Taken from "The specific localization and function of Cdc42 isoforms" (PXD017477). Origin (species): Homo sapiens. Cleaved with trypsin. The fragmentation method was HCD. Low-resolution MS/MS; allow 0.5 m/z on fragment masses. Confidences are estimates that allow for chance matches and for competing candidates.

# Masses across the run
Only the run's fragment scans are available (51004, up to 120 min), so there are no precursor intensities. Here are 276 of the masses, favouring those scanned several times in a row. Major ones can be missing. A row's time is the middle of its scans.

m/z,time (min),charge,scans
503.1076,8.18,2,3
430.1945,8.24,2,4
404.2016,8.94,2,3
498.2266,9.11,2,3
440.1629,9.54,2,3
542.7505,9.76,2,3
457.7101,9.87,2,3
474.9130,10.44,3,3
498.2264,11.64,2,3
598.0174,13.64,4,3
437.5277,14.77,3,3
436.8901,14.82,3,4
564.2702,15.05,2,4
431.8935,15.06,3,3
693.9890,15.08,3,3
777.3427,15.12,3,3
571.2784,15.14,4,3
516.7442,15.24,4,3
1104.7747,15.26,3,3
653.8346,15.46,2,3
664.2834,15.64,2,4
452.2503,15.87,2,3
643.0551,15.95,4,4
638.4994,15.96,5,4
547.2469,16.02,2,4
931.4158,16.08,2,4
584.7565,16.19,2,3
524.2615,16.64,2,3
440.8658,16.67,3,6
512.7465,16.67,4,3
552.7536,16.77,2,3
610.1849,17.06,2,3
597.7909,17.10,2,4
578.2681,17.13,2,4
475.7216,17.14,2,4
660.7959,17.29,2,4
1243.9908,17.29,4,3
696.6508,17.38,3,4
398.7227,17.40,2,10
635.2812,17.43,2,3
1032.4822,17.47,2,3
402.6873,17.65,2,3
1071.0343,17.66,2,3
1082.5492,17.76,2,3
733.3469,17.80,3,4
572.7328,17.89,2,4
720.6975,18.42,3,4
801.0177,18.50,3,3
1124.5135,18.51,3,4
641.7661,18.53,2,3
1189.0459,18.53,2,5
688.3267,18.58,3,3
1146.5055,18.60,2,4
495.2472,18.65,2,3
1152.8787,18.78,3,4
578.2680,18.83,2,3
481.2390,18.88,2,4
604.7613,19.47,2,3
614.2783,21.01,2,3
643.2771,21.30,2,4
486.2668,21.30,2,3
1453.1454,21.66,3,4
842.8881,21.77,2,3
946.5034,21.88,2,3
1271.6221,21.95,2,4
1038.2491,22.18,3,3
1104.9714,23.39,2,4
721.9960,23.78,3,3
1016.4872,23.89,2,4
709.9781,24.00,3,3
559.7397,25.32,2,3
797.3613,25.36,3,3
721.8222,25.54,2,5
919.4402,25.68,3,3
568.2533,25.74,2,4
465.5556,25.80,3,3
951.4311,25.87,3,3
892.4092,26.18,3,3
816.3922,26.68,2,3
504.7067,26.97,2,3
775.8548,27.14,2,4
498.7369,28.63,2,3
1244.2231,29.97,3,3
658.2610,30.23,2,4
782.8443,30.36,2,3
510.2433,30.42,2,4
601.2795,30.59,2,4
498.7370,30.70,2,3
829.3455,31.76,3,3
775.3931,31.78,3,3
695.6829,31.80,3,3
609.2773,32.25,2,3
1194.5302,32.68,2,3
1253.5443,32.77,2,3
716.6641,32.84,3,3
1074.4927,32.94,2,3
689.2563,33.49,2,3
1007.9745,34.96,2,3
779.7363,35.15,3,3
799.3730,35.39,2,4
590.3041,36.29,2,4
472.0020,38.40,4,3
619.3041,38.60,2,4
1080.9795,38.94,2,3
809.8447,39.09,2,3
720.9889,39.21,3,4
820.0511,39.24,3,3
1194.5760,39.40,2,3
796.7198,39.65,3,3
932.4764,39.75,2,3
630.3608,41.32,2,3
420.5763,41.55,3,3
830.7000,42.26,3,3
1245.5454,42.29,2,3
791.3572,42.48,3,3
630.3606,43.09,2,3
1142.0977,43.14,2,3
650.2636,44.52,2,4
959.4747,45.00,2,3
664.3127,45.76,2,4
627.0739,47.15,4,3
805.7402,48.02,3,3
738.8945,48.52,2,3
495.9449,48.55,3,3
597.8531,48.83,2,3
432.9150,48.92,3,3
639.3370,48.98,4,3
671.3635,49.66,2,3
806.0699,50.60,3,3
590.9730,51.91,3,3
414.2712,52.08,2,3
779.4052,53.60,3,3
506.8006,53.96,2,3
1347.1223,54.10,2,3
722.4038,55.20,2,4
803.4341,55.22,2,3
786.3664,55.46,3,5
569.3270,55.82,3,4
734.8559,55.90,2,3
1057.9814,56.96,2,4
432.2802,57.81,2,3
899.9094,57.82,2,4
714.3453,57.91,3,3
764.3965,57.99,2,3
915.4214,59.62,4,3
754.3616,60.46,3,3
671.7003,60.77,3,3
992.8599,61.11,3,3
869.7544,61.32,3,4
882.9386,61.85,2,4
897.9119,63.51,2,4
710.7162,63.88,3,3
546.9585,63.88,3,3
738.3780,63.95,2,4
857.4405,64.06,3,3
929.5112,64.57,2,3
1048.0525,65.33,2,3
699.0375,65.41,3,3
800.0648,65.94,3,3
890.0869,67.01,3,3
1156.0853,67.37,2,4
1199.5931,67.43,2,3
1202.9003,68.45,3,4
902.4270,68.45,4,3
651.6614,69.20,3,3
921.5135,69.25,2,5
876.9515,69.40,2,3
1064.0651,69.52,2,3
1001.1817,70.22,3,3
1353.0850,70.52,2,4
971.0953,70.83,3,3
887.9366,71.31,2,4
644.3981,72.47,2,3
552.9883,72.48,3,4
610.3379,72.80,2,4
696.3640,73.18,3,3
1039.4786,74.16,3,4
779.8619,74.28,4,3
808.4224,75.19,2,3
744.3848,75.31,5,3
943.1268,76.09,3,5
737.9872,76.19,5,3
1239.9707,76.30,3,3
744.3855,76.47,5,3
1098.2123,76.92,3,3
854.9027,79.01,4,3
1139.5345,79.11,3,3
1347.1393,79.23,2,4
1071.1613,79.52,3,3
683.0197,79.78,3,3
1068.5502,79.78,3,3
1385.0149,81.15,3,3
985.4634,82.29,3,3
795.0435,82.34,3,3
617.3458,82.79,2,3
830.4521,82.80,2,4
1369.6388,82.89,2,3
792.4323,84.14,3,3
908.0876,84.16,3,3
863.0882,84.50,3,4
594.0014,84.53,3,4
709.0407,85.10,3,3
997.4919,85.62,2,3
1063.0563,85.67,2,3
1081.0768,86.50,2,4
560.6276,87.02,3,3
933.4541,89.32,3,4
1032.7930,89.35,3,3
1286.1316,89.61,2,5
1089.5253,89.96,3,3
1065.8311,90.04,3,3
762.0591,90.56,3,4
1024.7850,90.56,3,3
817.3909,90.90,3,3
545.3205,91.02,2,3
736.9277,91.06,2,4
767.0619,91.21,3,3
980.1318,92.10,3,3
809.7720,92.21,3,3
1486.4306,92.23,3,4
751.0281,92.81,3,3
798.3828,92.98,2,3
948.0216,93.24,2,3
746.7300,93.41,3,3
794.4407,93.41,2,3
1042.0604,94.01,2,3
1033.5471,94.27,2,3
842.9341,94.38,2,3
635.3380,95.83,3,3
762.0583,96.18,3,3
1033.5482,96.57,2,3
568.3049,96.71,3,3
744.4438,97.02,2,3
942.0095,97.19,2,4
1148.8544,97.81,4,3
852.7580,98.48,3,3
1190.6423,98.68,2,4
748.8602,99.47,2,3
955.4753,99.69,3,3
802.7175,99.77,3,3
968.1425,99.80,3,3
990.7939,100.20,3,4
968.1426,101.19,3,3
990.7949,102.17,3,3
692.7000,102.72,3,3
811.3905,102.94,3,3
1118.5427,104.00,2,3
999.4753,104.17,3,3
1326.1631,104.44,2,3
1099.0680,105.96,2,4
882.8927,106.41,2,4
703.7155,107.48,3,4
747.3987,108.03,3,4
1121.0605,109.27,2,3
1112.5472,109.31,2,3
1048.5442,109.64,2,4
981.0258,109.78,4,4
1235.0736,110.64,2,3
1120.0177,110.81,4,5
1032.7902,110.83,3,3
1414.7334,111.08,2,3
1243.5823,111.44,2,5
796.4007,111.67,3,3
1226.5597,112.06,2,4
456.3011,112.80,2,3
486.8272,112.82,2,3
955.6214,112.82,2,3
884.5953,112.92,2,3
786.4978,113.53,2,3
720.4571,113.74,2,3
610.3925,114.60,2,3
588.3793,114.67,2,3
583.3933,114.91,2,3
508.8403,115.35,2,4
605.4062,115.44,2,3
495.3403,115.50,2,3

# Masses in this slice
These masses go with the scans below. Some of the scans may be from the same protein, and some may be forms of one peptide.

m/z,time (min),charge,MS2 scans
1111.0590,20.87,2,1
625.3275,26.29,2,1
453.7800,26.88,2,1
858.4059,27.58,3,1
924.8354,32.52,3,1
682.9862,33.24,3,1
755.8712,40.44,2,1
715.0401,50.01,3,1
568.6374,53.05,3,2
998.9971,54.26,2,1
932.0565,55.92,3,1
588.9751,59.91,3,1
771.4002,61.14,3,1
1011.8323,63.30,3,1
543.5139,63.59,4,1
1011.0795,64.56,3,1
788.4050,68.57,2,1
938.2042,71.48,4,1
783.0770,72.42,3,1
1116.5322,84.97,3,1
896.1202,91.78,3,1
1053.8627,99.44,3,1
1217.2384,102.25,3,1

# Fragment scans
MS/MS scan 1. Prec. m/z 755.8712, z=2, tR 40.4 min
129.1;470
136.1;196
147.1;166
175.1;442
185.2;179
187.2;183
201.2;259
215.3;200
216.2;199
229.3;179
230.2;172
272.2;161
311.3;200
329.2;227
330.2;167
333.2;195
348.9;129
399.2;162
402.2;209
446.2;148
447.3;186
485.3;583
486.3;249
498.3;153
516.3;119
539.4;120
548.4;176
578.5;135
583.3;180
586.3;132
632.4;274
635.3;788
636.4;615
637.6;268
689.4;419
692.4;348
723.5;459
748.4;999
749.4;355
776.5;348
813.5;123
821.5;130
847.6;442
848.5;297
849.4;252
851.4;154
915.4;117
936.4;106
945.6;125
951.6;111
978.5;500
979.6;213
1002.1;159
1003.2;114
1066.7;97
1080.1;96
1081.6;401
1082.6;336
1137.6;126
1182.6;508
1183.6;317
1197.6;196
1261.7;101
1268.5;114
Fragment ions: {"y7": 748.4, "y6": 635.3, "y11": 1182.6, "y9": 978.5, "y8": 847.6, "y1": 175.1, "y10": 1081.6, "y7 isotope": 749.4, "y10 isotope": 1082.6, "y11 isotope": 1183.6, "y8 isotope": 848.5, "b2": 201.2, "b3": 329.2, "y9 isotope": 979.6, "a4": 402.2, "b3-H2O": 311.3, "y3": 333.2, "y4": 447.3, "y5": 548.4, "b5-NH3": 516.3, "b12-H2O": 1261.7}
Possible peptides:
1. LSQTCMVISTNTGR	probable, 90%
Source protein: Cytoplasmic dynein 2 heavy chain 1 (DYNC2H1, Q8NCM8)

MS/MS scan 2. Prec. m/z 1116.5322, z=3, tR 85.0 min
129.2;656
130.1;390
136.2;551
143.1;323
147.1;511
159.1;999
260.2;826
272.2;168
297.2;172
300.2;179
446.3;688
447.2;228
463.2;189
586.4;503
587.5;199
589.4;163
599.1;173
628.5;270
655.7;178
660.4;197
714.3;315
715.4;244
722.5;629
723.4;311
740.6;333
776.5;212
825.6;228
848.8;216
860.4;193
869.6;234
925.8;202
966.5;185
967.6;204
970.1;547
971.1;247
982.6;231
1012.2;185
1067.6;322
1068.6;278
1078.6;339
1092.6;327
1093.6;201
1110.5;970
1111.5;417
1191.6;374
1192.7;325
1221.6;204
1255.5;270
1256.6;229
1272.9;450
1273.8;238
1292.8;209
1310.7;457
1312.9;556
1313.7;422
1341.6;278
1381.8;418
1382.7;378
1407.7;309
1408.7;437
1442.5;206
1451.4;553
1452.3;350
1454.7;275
Fragment ions: {"immonium W": 159.1, "parent-H2O+++": 1110.5, "y2": 260.2, "y3": 446.3, "y1-H2O": 129.2, "y5": 722.5, "immonium Y": 136.2, "y16++": 970.1, "y1": 147.1, "y10": 1310.7, "y11": 1381.8, "y11 isotope": 1382.7, "b22++": 1191.6, "a2": 143.1, "y8": 1067.6, "y5 isotope": 723.4, "y8 isotope": 1068.6, "y3 isotope": 447.2, "y14++": 848.8, "y10-H2O": 1292.8, "y7": 966.5}
Possible peptides:
1. AVYCIIGRCDVTDNQSEVADKTEDYLWLK	probable, 90%
Source protein: Nuclear pore complex protein Nup93 (NUP93, Q8N1F7)

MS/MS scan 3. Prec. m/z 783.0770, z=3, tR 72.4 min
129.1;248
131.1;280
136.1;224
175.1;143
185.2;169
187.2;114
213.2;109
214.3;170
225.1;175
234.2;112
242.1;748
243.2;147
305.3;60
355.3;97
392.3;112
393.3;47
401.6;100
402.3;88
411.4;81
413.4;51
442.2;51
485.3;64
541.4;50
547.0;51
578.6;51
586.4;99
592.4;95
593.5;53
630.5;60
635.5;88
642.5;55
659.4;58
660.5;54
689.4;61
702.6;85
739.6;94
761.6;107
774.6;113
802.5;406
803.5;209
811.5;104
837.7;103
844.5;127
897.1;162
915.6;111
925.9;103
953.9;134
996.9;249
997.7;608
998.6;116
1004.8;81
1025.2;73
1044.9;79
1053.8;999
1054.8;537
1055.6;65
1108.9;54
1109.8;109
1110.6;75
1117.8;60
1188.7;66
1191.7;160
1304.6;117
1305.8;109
Fragment ions: {"y19++": 1053.8, "b2": 242.1, "y8": 802.5, "y18++": 996.9, "y1-H2O": 129.1, "immonium Y": 136.1, "y8 isotope": 803.5, "b2-NH3": 225.1, "a2": 214.3, "y16++": 897.1, "y17++": 953.9, "y2": 234.2, "y4": 392.3, "y9": 915.6, "b3": 355.3, "y6": 592.4, "b11++": 635.5, "y3": 305.3, "y20++": 1117.8, "a6": 642.5, "b4": 442.2}
Possible peptides:
1. LQISLDQERDAYLPLAESASK	secure, 99%
Source protein: Cytoplasmic dynein 2 heavy chain 1 (DYNC2H1, Q8NCM8)

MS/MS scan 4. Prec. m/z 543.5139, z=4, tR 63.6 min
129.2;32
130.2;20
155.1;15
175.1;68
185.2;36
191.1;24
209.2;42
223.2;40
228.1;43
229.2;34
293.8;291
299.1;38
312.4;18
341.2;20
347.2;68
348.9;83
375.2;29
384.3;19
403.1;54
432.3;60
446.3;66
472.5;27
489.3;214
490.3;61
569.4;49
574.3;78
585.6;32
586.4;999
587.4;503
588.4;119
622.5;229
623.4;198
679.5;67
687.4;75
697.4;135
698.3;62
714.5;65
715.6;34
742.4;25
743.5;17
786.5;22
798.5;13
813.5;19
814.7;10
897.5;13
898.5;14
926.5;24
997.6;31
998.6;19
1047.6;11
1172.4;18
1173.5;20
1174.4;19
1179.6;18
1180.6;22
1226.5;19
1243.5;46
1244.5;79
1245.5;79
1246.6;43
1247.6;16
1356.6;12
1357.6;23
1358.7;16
Fragment ions: {"y6": 586.4, "y6++": 293.8, "b11++": 622.5, "b11": 1244.5, "y1": 175.1, "b12++": 679.5, "y4": 432.3, "a1": 129.2, "y3": 375.2, "b12": 1357.6, "b12 isotope": 1358.7}
Possible peptides:
1. RIPSEEASQMDLLDGPGAER	probable, 85%
Source protein: ALK tyrosine kinase receptor (ALK, Q9UM73)

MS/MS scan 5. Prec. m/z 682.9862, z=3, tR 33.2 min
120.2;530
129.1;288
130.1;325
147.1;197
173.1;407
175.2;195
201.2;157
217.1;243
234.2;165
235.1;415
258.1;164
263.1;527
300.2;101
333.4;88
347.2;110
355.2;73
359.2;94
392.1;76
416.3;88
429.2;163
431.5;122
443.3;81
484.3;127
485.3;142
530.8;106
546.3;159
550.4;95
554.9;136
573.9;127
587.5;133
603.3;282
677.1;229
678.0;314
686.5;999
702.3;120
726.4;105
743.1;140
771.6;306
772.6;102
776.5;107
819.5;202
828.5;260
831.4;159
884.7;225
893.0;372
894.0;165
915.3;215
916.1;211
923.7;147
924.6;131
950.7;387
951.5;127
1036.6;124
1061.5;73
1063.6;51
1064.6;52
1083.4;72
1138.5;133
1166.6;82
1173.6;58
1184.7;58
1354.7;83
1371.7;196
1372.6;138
Fragment ions: {"y12++": 686.5, "immonium F": 120.2, "b2": 263.1, "a2": 235.1, "y17++": 950.7, "y16++": 893.0, "y1-NH3": 130.1, "y14++": 771.6, "y1-H2O": 129.1, "y15++": 828.5, "y2-NH3": 217.1, "parent-H2O+++": 677.1, "y15-H2O++": 819.5, "y1": 147.1, "y12": 1371.7, "y2": 234.2, "b5-NH3": 546.3, "y13++": 743.1, "y12 isotope": 1372.6, "b10-H2O++": 554.9, "y10++": 587.5, "y9": 1036.6, "y3": 347.2, "b3": 392.1, "y10": 1173.6}
Possible peptides:
1. FDENGLPTHDMEGKELSK	secure, 99%
Source protein: Cysteine--tRNA ligase, cytoplasmic (CARS1, P49589)

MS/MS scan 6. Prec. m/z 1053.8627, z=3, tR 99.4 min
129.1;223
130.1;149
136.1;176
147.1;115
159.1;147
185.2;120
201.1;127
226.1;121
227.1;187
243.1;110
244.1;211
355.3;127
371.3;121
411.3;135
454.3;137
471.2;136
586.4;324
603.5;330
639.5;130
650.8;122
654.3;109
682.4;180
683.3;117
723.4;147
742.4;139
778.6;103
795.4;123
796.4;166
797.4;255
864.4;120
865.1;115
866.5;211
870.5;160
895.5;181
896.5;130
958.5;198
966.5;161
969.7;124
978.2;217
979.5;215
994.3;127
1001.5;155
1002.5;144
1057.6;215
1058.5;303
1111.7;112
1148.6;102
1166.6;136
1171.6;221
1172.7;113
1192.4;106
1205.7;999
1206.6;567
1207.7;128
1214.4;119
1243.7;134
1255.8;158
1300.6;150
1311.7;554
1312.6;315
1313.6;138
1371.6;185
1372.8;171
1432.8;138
Fragment ions: {"y10": 1205.7, "y10 isotope": 1206.6, "y10++": 603.5, "b10++": 586.4, "b9": 1058.5, "y1-H2O": 129.1, "b10": 1171.6, "b17++": 978.2, "y8": 979.5, "y7": 866.5, "b12": 1371.6, "y15++": 895.5, "immonium Y": 136.1, "b12 isotope": 1372.8, "b7": 870.5, "b8": 1001.5, "b11": 1300.6, "b6": 742.4, "y12": 1432.8, "y3": 411.3, "y5": 639.5, "b4++": 226.1, "b2": 185.2, "b15++": 864.4, "y1": 147.1, "b10 isotope": 1172.7}
Possible peptides:
1. ALEHQYQMGLEALNENLPEINIDLTYK	secure, 99%
Source protein: Cytoplasmic dynein 2 heavy chain 1 (DYNC2H1, Q8NCM8)

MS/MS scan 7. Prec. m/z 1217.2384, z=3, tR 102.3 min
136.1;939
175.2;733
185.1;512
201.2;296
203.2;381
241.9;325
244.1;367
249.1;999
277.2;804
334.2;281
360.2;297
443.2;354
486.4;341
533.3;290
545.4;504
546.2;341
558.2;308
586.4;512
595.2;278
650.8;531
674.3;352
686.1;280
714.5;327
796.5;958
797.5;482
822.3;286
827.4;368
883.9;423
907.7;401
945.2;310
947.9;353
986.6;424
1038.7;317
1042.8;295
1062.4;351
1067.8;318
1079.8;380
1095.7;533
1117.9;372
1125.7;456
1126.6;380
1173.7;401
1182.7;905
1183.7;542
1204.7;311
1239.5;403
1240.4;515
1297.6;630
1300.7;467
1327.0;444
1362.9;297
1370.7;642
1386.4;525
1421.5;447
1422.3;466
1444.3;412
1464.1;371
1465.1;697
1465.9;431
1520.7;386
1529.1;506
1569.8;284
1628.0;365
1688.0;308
Fragment ions: {"a2": 249.1, "immonium Y": 136.1, "y21++": 1182.7, "b2": 277.2, "y1": 175.2, "y4": 545.4, "y11": 1300.7, "y22++": 1239.5, "y26++": 1464.1, "y17++ or y25+++": 947.9, "y5": 674.3, "y19++": 1062.4, "b3-H2O": 360.2}
Possible peptides:
1. LYTTDQSTFDILQDLEFSSGSPGKETNESPWR with an M+1 precursor	favoured, 75%
2. LYTTDQSTFDILQ[+0.9840]DLEFSSGSPGKETNESPWR	outside chance, 5%
Deamidation and a 13C precursor both add about 1 Da.
Source protein: Glucocorticoid receptor (NR3C1, P04150)

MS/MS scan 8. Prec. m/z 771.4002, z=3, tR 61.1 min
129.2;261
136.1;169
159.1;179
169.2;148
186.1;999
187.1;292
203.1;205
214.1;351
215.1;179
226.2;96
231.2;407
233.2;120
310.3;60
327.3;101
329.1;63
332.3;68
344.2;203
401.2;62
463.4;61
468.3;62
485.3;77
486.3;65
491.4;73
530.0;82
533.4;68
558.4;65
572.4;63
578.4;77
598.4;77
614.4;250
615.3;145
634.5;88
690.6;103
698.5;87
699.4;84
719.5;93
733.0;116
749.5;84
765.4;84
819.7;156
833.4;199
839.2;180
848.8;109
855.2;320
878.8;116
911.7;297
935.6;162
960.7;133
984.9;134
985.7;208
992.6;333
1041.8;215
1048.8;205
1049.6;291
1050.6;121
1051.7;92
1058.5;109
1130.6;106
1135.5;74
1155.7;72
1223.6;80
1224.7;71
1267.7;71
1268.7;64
Fragment ions: {"b2": 231.2, "y16++": 855.2, "y17++": 911.7, "y19++": 1041.8, "a2": 203.1, "b3": 344.2, "immonium Y": 136.1, "y15++": 819.7, "y18++": 984.9, "y10": 1130.6, "y13++": 719.5, "y11++": 634.5, "parent-H2O+++": 765.4, "y5": 598.4, "b4": 491.4, "y11": 1267.7, "y3": 332.3, "y11 isotope": 1268.7}
Possible peptides:
1. TELFIAAEGIHTGQFVYCGKK	probable, 90%
Source protein: Large ribosomal subunit protein uL2 (RPL8, P62917)

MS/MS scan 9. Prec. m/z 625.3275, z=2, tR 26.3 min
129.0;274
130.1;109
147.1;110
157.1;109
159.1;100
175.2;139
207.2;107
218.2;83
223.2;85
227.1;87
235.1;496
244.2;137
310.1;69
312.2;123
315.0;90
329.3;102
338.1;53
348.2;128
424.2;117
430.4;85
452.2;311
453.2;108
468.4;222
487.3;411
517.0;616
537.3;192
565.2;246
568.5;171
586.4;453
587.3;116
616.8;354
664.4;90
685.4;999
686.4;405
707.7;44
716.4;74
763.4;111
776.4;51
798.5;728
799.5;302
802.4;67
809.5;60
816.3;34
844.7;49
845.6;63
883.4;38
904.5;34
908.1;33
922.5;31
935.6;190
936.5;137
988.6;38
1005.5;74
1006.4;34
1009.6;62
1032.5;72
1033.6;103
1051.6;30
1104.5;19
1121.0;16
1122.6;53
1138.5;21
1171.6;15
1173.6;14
Fragment ions: {"y7": 685.4, "y8": 798.5, "y10++": 517.0, "y6": 586.4, "y5": 487.3, "y7 isotope": 686.4, "b4": 452.2, "y8 isotope": 799.5, "b5": 565.2, "y9++": 468.4, "a5": 537.3, "y9": 935.6, "y11++": 568.5, "y1": 175.2, "y9 isotope": 936.5, "y3-NH3": 312.2, "a4": 424.2, "y6 isotope": 587.3, "b7": 763.4, "y1-H2O": 157.1, "b4 isotope": 453.2, "y3": 329.3, "b3": 315.0, "b6": 664.4, "y4": 430.4, "b2": 218.2, "y10": 1032.5, "b8-H2O": 802.4, "b9-NH3": 904.5}
Possible peptides:
1. NCPHIVVGTPGR	probable, 90%
Source protein: Spliceosome RNA helicase DDX39B (DDX39B, Q13838)

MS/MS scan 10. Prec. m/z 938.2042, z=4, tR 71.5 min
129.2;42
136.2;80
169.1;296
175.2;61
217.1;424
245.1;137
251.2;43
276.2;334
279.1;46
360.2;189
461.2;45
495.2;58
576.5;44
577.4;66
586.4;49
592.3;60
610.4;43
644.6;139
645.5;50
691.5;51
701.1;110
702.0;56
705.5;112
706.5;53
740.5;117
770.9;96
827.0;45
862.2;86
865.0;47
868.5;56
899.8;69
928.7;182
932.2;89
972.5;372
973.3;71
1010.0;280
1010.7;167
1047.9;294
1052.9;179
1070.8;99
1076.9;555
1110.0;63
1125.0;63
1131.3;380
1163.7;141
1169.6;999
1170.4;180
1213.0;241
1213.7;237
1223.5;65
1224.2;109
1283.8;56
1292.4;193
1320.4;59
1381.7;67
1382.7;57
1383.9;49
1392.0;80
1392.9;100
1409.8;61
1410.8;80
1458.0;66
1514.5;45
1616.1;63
Fragment ions: {"y30+++": 1169.6, "y28+++": 1076.9, "a2": 217.1, "y29+++": 1131.3, "y25+++": 972.5, "y2": 276.2, "y27+++": 1047.9, "y26+++": 1010.0, "y31+++": 1213.0, "y22++": 1292.4, "b3": 360.2, "b2": 245.1, "y6": 740.5, "b6-H2O": 705.5, "y22+++": 862.2, "immonium Y": 136.2, "y5": 577.4, "y25++": 1458.0, "y21++": 1223.5, "y19++": 1110.0, "y1": 175.2, "b5-H2O": 592.3, "a4": 495.2, "y7": 868.5, "b6-H2O isotope": 706.5, "y26++": 1514.5, "b5": 610.4}
Possible peptides:
1. IMDYSLLMSIHNIDHAQREPLSSETQYSVDTR	secure, 99%
Source protein: Phosphatidylinositol 4-phosphate 5-kinase type-1 alpha (PIP5K1A, Q99755) (or a close relative)

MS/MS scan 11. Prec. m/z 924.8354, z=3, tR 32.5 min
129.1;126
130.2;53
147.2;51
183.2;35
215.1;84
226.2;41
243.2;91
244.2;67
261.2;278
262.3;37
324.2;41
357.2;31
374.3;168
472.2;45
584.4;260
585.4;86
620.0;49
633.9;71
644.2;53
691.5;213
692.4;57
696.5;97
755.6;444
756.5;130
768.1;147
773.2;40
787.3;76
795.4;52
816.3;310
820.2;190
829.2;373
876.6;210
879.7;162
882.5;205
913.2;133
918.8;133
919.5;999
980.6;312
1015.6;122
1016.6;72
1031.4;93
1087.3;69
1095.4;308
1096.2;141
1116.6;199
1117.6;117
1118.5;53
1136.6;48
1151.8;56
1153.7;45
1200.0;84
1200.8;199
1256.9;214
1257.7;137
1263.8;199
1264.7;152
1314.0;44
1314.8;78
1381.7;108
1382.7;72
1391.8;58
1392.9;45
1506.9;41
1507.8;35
Fragment ions: {"b14++": 755.6, "b15++": 829.2, "b18++": 980.6, "b20++": 1095.4, "y2": 261.2, "y5": 584.4, "b23++ or y23-H2O++": 1256.9, "b13++": 691.5, "b8-H2O": 882.5, "y11": 1263.8, "y10": 1116.6, "b15-H2O++": 820.2, "y3": 374.3, "b16++ or y16-H2O++": 879.7, "y11 isotope": 1264.7, "y21+++": 768.1, "parent-H2O+++": 918.8, "y1-H2O": 129.1, "y9": 1015.6, "y10 isotope": 1117.6, "b13": 1381.7, "y12++": 696.5, "b19++": 1031.4, "b2": 243.2, "y5 isotope": 585.4, "a2": 215.1, "y9 isotope": 1016.6, "b13 isotope": 1382.7, "b12++": 633.9, "y12": 1391.8, "y1": 147.2, "b11-NH3": 1136.6, "b11": 1153.7, "b4": 472.2, "y12 isotope": 1392.9, "b24++": 1314.0, "y13": 1506.9, "b2-NH3": 226.2, "y13 isotope": 1507.8}
Possible peptides:
1. LENDGSRKPGVIDKFTSDTKPIINK	secure, 99%
Source protein: Nuclear pore complex protein Nup93 (NUP93, Q8N1F7)

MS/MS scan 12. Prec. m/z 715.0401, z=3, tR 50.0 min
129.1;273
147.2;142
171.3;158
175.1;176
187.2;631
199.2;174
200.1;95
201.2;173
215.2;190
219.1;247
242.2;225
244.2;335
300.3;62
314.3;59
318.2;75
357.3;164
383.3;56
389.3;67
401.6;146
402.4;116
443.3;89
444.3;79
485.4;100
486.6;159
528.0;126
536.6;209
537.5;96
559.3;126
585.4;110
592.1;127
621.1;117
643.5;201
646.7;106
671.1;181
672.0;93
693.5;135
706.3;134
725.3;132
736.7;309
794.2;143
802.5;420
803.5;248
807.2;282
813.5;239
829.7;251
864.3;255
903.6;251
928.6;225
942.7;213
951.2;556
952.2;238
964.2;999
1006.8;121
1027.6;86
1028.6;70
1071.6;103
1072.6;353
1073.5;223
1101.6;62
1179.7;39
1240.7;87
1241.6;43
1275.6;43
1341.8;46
Fragment ions: {"y18-H2O++": 964.2, "y7": 802.5, "b10": 1072.6, "y2": 244.2, "y1-H2O": 129.1, "y8": 903.6, "y7 isotope": 803.5, "b10 isotope": 1073.5, "y10++ or b10++": 536.6, "b2": 199.2, "y3": 357.3, "a2": 171.3, "y1": 147.2, "b12++": 621.1, "y10": 1071.6, "b12": 1240.7, "b3": 300.3, "b4-H2O": 383.3, "b13": 1341.8, "b12 isotope": 1241.6}
Possible peptides:
1. TPTTLREASDPATPSNFLPK	secure, 99%
Source protein: Serine/threonine-protein kinase N3 (PKN3, Q6P5Z2)

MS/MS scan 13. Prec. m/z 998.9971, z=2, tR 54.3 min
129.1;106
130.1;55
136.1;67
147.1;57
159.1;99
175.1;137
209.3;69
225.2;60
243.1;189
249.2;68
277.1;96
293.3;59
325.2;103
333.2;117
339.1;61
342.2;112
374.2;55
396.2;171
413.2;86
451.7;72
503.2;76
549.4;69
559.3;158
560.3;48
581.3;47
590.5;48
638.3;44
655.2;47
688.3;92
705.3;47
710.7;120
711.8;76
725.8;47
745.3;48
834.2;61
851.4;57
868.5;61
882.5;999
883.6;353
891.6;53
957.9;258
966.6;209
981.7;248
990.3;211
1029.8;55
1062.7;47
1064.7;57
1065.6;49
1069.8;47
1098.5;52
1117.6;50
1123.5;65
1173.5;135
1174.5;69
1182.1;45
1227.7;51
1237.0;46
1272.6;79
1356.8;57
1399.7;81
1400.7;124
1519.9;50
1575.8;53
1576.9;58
Fragment ions: {"parent-H2O++": 990.3, "y9": 1173.5, "y11": 1400.7, "y2": 333.2, "y1-H2O": 129.1, "immonium W": 159.1, "y5-NH3": 688.3, "y10": 1272.6, "y9 isotope": 1174.5, "b3-NH3": 339.1, "y6": 834.2, "b2-NH3": 225.2, "y1": 147.1, "b13-H2O": 1575.8, "y4": 590.5, "y5": 705.3, "b9": 1062.7}
Possible peptides:
1. QLNQIQVHTTEDWAWK	secure, 99%
Source protein: Cytoplasmic dynein 2 heavy chain 1 (DYNC2H1, Q8NCM8)

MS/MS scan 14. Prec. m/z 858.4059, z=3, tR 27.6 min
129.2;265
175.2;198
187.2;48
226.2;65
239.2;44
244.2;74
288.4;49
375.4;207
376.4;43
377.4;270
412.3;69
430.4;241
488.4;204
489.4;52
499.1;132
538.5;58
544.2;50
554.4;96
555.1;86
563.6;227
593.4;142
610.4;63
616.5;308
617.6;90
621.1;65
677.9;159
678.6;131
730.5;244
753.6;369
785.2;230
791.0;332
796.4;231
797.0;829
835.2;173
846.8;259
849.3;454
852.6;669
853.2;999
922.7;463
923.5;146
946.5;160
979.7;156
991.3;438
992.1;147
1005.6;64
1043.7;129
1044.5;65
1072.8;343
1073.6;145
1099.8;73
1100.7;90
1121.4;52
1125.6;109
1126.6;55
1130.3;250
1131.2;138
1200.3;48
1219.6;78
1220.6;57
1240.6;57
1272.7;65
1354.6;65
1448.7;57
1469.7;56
Fragment ions: {"parent-H2O+++": 852.6, "y15++": 922.7, "y14++": 849.3, "y16++": 991.3, "y6": 753.6, "y17++": 1072.8, "y5": 616.5, "y6++": 377.4, "b14++": 846.8, "y18++": 1130.3, "b6": 730.5, "b4": 430.4, "y13++": 785.2, "y9++": 563.6, "y3": 375.4, "y4": 488.4, "y1": 175.2, "y11++": 677.9, "b16++ or y8-NH3": 979.7, "b5": 593.4, "y8++": 499.1, "b17++": 1043.7, "y9": 1125.6, "y5 isotope": 617.6, "b10": 1219.6, "b4-H2O": 412.3, "y11": 1354.6, "y10++": 621.1, "b8": 1005.6, "b10++": 610.4, "y10": 1240.6, "b12": 1448.7, "b10 isotope": 1220.6, "y12": 1469.7, "y9 isotope": 1126.6, "y4 isotope": 489.4, "y18-H2O++": 1121.4, "y2": 288.4, "b2": 187.2, "b20++": 1200.3, "y3 isotope": 376.4}
Possible peptides:
1. ADKDYHFKVDNDENEHQLSLR	secure, 99%
Source protein: Nucleophosmin (NPM1, P06748)

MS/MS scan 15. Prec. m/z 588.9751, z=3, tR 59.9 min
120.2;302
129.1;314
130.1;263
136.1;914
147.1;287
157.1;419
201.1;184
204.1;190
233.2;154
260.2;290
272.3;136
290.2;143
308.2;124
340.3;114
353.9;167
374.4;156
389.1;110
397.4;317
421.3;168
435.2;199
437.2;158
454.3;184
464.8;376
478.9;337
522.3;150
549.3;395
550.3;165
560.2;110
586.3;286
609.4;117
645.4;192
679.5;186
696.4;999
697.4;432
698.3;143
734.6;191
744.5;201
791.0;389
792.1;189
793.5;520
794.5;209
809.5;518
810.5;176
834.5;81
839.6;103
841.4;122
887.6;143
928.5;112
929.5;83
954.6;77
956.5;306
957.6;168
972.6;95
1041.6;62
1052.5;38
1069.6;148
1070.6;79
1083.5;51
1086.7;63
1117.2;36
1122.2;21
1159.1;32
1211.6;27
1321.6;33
Fragment ions: {"y6": 696.4, "immonium Y": 136.1, "b7": 793.5, "y7": 809.5, "y6 isotope": 697.4, "a2": 157.1, "y5": 549.3, "y13++": 791.0, "b8++": 478.9, "b7++": 397.4, "y1-H2O": 129.1, "b8": 956.5, "immonium F": 120.2, "y2": 260.2, "y1": 147.1, "b7 isotope": 794.5, "b13-H2O++": 744.5, "y12++": 734.6, "b6": 679.5, "b4": 454.3, "y7 isotope": 810.5, "b8 isotope": 957.6, "y5 isotope": 550.3, "b4-NH3": 437.2, "b9": 1069.6, "b6++": 340.3, "y3": 389.1, "y14+++": 560.2, "y14++": 839.6, "y8": 972.6, "b9 isotope": 1070.6, "y8-H2O": 954.6, "y9": 1086.7, "a9": 1041.6, "b9-NH3": 1052.5}
Possible peptides:
1. SPLRPQNYLFGCELK	probable, 90%
Source protein: Nucleophosmin (NPM1, P06748)

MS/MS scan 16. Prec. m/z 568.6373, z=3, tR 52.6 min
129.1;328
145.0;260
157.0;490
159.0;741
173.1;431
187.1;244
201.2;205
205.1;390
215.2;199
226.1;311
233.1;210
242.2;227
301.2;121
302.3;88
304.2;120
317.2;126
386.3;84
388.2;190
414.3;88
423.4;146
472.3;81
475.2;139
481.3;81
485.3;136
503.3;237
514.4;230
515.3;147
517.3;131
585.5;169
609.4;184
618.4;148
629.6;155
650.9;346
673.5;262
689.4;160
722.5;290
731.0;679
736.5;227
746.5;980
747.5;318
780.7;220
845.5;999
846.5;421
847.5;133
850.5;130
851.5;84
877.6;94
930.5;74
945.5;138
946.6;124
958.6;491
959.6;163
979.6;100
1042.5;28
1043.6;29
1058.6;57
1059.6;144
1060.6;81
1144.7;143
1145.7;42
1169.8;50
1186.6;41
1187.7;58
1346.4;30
Fragment ions: {"y8": 845.5, "y7": 746.5, "immonium W": 159.0, "y13++": 731.0, "y9": 958.6, "y8 isotope": 846.5, "b13++": 650.9, "y1-H2O": 129.1, "y7 isotope": 747.5, "b3-H2O": 226.1, "y12++": 673.5, "b2": 145.0, "y14++": 780.7, "b12-H2O++": 585.5, "y9 isotope": 959.6, "y6": 689.4, "y5": 618.4, "y8++": 423.4, "y10": 1144.7, "y4": 517.3, "y8-H2O++ or y11-H2O+++": 414.3, "y3-H2O": 386.3, "a9": 930.5, "b12": 1187.7, "a11": 1058.6, "y10 isotope": 1145.7}
Possible peptides:
1. GSVDSNWIVGATLEKK	secure, 99%
Source protein: Mitochondrial import receptor subunit TOM40 homolog (TOMM40, O96008)

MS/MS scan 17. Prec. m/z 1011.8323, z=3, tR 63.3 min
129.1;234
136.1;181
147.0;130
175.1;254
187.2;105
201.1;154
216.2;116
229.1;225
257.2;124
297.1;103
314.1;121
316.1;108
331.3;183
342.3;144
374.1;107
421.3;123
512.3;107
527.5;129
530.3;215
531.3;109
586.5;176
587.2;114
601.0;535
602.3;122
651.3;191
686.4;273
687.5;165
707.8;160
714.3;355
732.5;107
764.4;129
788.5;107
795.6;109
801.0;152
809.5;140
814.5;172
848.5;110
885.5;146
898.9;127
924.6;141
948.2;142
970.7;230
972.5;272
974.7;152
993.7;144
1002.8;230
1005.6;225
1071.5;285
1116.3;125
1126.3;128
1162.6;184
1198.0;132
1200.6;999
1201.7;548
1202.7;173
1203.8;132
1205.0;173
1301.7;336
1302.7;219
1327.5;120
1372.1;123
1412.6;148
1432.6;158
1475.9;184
Fragment ions: {"y12": 1200.6, "y12 isotope": 1201.7, "y12++": 601.0, "b6": 714.3, "y13": 1301.7, "b9": 1071.5, "y7": 686.4, "y10": 972.5, "y1": 175.1, "parent-H2O+++": 1005.6, "y13 isotope": 1302.7, "y5": 530.3, "y13++": 651.3, "y3": 331.3, "y8": 814.5, "y14-H2O++": 707.8, "y14": 1432.6, "b14++": 801.0, "b12": 1412.6, "y9": 885.5, "y2-NH3": 257.2, "y5-H2O": 512.3}
Possible peptides:
1. FSHQTLQQTPMISTMTPMSAQGVQAGVR with an M+1 precursor	secure, 99%
Source protein: Mediator of RNA polymerase II transcription subunit 12 (MED12, Q93074)

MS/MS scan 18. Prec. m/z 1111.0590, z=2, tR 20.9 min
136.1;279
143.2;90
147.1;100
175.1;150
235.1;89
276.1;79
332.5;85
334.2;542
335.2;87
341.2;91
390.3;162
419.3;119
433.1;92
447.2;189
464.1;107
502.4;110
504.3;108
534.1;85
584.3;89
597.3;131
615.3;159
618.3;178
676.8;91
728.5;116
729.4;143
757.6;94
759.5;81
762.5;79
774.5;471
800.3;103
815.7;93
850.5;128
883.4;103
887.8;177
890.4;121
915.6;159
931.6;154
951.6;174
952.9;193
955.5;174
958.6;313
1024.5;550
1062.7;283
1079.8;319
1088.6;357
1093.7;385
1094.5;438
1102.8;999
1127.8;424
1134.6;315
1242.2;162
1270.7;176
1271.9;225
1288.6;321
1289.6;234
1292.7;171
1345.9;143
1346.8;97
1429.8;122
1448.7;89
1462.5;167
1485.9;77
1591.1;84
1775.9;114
Fragment ions: {"parent-NH3++": 1102.8, "b3": 334.2, "y8": 774.5, "y11": 1088.6, "immonium Y": 136.1, "b4": 447.2, "y6": 618.3, "y4": 390.3, "b6-H2O": 615.3, "b13-H2O": 1429.8, "a4": 419.3, "y5": 504.3, "y1": 147.1, "a2": 143.2, "b5": 534.1, "y2": 276.1}
Possible peptides:
1. AVYISVQDKEGEKGVNNGGEK	secure, 99%
Source protein: Protein PBDC1 (PBDC1, Q9BVG4)

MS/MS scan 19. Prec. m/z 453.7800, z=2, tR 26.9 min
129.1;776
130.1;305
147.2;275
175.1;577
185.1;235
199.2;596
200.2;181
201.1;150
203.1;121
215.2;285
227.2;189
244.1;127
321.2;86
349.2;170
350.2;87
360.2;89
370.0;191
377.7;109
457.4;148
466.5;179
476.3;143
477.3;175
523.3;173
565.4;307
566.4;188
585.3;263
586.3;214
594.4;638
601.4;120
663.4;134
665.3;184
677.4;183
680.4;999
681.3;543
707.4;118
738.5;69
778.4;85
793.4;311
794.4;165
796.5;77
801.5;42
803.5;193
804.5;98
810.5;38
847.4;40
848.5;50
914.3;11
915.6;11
Fragment ions: {"y4": 594.4, "y1": 175.1, "y3": 466.5, "y5": 707.4, "y2-NH3": 321.2, "y6": 778.4}
Possible peptides:
1. KALKQYR	probable, 90%
Source protein: Probable ATP-dependent RNA helicase DDX27 (DDX27, Q96GQ7)

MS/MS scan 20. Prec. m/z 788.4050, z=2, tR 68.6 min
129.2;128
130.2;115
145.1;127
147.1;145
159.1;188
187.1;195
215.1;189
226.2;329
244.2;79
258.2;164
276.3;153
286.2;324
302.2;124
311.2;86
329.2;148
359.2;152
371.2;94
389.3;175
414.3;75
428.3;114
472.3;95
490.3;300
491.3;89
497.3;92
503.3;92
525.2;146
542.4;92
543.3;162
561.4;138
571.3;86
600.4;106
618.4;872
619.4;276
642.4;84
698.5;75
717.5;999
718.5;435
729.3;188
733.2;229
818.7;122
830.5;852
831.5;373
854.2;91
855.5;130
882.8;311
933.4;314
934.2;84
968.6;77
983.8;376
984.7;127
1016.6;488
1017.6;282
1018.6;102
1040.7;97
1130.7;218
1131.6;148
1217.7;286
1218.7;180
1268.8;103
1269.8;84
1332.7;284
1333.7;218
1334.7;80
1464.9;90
Compared with scan 16, the neutral mass is about 128.09 Da lighter. The peaks in common include scan 16's b2. Moved by the same mass: that scan's y4 to 389.3 (y3 here), y5 to 490.3 (y4 here), y6 to 561.4 (y5 here), y7 to 618.4 (y6 here), y8 to 717.5 (y7 here).
Fragment ions: {"y7": 717.5, "y6": 618.4, "y8": 830.5, "y9": 1016.6, "y7 isotope": 718.5, "y8 isotope": 831.5, "b3-H2O": 226.2, "y4": 490.3, "y11": 1217.7, "y12": 1332.7, "y9 isotope": 1017.6, "y6 isotope": 619.4, "y12 isotope": 1333.7, "y10": 1130.7, "b7-NH3": 729.3, "immonium W": 159.1, "y11 isotope": 1218.7, "y3": 389.3, "y2-H2O": 258.2, "b6-NH3": 543.3, "y2": 276.3, "b4": 359.2, "y10 isotope": 1131.6, "y1": 147.1, "y5": 561.4, "y1-H2O": 129.2, "b2": 145.1, "b5-H2O": 428.3, "y6-H2O or y11-H2O++": 600.4, "y4-H2O": 472.3, "y3-H2O": 371.2, "b6-H2O": 542.4, "y4 isotope": 491.3, "b3": 244.2}
Possible peptides:
1. GSVDSNWIVGATLEK	secure, 99%
Source protein: Mitochondrial import receptor subunit TOM40 homolog (TOMM40, O96008)

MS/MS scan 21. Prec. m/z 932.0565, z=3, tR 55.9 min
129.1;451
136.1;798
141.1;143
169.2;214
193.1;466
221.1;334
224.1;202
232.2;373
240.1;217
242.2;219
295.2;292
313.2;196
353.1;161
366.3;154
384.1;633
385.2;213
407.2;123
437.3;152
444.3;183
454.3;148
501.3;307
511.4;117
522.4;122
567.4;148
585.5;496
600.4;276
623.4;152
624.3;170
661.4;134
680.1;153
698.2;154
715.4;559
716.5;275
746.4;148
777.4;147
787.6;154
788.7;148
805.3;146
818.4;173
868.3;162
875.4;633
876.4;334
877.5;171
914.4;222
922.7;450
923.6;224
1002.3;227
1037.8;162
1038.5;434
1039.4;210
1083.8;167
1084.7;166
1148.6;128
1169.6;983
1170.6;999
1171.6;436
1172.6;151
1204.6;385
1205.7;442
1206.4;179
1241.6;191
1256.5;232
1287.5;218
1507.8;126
Fragment ions: {"y11": 1169.6, "immonium Y": 136.1, "y9": 875.4, "b3": 384.1, "y7": 715.4, "y11++": 585.5, "a2": 193.1, "y23++": 1205.7, "y10": 1038.5, "y2": 232.2, "y9 isotope": 876.4, "b2": 221.1, "y5": 501.3, "y6": 600.4, "y7 isotope": 716.5, "y12": 1256.5, "b8": 914.4, "y24++": 1287.5, "b3 isotope": 385.2, "y10 isotope": 1039.4, "y4": 444.3, "y8": 818.4, "y21++": 1083.8, "y16++": 868.3, "y7-NH3": 698.2, "b3-H2O": 366.3}
Possible peptides:
1. GYYN[+0.9840]QSEAGSHTLQSMYGCDVGPDGR with an M+1 precursor	uncertain, 50%
2. GYYNQ[+0.9840]SEAGSHTLQSMYGCDVGPDGR with an M+1 precursor	outside chance, 35%
Source protein: HLA class I histocompatibility antigen, B alpha chain (HLA-B, P01889)

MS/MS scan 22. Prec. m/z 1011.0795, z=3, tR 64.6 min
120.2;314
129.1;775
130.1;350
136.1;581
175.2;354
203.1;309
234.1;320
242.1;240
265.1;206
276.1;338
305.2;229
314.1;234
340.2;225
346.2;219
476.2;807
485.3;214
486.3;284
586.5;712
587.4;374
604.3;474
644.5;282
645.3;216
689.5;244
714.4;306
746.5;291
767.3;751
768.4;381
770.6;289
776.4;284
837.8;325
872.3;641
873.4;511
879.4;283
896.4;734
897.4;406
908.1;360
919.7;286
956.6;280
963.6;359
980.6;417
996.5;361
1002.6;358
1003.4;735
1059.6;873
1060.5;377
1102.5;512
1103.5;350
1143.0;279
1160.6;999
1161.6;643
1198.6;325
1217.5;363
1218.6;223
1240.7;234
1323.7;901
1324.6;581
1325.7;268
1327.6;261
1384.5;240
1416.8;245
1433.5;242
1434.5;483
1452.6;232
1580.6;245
Fragment ions: {"y10": 1160.6, "y11": 1323.7, "y9": 1059.6, "y5": 476.2, "y1-H2O": 129.1, "y7": 767.3, "y8": 896.4, "y10 isotope": 1161.6, "immonium Y": 136.1, "y11 isotope": 1324.6, "y6": 604.3, "y8 isotope": 897.4, "y7 isotope": 768.4, "y9 isotope": 1060.5, "b11": 1217.5, "y15++": 908.1, "a2": 175.2, "y2": 234.1, "immonium F": 120.2, "b2": 203.1, "y8-NH3": 879.4, "y16++": 956.6, "b14": 1580.6, "b13": 1433.5, "y3": 305.2, "b3": 340.2, "b11 isotope": 1218.6}
Possible peptides:
1. SDHTCCVQM[+15.9949]VD[-18.0106]SEFQYTYEYQGNASK	outside chance, 20%
2. SDHT[-18.0106]CCVQM[+15.9949]VDSEFQYTYEYQGNASK	outside chance, 10%
Positional isomers that this scan does not fully resolve.
Source protein: Cytoplasmic dynein 2 heavy chain 1 (DYNC2H1, Q8NCM8), if the peptide is right

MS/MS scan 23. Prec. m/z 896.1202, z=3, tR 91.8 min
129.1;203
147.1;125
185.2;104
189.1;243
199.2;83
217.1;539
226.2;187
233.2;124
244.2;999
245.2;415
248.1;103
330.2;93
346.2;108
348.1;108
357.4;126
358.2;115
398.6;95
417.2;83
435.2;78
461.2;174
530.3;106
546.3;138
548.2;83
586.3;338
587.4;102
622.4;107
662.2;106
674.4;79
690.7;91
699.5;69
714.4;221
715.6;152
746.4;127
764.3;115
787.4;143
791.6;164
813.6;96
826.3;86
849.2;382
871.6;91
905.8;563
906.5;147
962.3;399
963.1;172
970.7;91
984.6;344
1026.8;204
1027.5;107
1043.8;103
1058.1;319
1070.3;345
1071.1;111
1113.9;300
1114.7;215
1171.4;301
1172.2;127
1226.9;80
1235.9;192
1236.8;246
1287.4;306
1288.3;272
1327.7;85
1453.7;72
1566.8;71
Fragment ions: {"y2": 244.2, "y16++": 905.8, "b2": 217.1, "y17++": 962.3, "y15++": 849.2, "y19++": 1070.3, "y23++": 1287.4, "y21++": 1171.4, "y20++": 1113.9, "a2": 189.1, "y18++": 1026.8, "y1-H2O": 129.1, "y22++": 1235.9, "y2-H2O": 226.2, "b4": 461.2, "y14++": 791.6, "b14++ or b7-H2O": 746.4, "y3": 357.4, "y1": 147.1, "b7": 764.3, "b3": 346.2, "b5-H2O": 530.3, "b19++": 1043.8, "y12++": 690.7, "b5": 548.2, "b2-H2O": 199.2}
Possible peptides:
1. ICEDSSELLDSDALNRPLNIMIPK	probable, 90%
Source protein: Transportin-2 (TNPO2, O14787)

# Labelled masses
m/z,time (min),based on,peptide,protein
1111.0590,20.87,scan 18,AVYISVQDKEGEKGVNNGGEK,PBDC1
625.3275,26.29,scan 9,NCPHIVVGTPGR,DDX39B
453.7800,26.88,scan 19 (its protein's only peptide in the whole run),KALKQYR,DDX27 (rests on one peptide)
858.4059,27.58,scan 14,ADKDYHFKVDNDENEHQLSLR,NPM1
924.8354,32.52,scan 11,LENDGSRKPGVIDKFTSDTKPIINK,NUP93
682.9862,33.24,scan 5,FDENGLPTHDMEGKELSK,CARS1
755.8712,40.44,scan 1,LSQTCMVISTNTGR,DYNC2H1
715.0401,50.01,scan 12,TPTTLREASDPATPSNFLPK,PKN3
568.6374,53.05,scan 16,GSVDSNWIVGATLEKK,TOMM40
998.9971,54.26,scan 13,QLNQIQVHTTEDWAWK,DYNC2H1
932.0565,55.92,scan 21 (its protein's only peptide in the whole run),GYYN[+0.9840]QSEAGSHTLQSMYGCDVGPDGR with an M+1 precursor (uncertain),HLA-B (rests on one peptide)
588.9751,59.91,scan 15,SPLRPQNYLFGCELK,NPM1
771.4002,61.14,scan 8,TELFIAAEGIHTGQFVYCGKK,RPL8
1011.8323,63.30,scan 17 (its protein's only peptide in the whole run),FSHQTLQQTPMISTMTPMSAQGVQAGVR with an M+1 precursor,MED12 (rests on one peptide)
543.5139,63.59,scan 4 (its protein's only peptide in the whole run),RIPSEEASQMDLLDGPGAER,ALK (rests on one peptide)
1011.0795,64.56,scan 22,SDHTCCVQM[+15.9949]VD[-18.0106]SEFQYTYEYQGNASK (only a guess),"DYNC2H1, if the peptide is right"
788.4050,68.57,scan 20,GSVDSNWIVGATLEK,TOMM40
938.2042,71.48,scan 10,IMDYSLLMSIHNIDHAQREPLSSETQYSVDTR,PIP5K1A (or a close relative)
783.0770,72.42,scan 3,LQISLDQERDAYLPLAESASK,DYNC2H1
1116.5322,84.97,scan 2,AVYCIIGRCDVTDNQSEVADKTEDYLWLK,NUP93
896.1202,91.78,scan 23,ICEDSSELLDSDALNRPLNIMIPK,TNPO2
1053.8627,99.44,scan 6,ALEHQYQMGLEALNENLPEINIDLTYK,DYNC2H1
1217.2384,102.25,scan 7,LYTTDQSTFDILQDLEFSSGSPGKETNESPWR with an M+1 precursor (uncertain),NR3C1

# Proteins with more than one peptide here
- Scans 1, 3, 6 and 13: 4 peptides of Cytoplasmic dynein 2 heavy chain 1 (DYNC2H1, Q8NCM8). These scans cover residues 756-782, 1612-1627, 2331-2344 and 3481-3501 of its 4307 residues. Scan 22 may belong here too.
- Scans 2 and 11: 2 peptides of Nuclear pore complex protein Nup93 (NUP93, Q8N1F7). These scans cover residues 389-417 and 587-611 of its 819 residues.
- Scans 14 and 15: 2 peptides of Nucleophosmin (NPM1, P06748). These scans cover residues 10-45 of its 294 residues.
- Scans 16 and 20: 2 peptides of Mitochondrial import receptor subunit TOM40 homolog (TOMM40, O96008). These scans cover residues 316-331 of its 361 residues.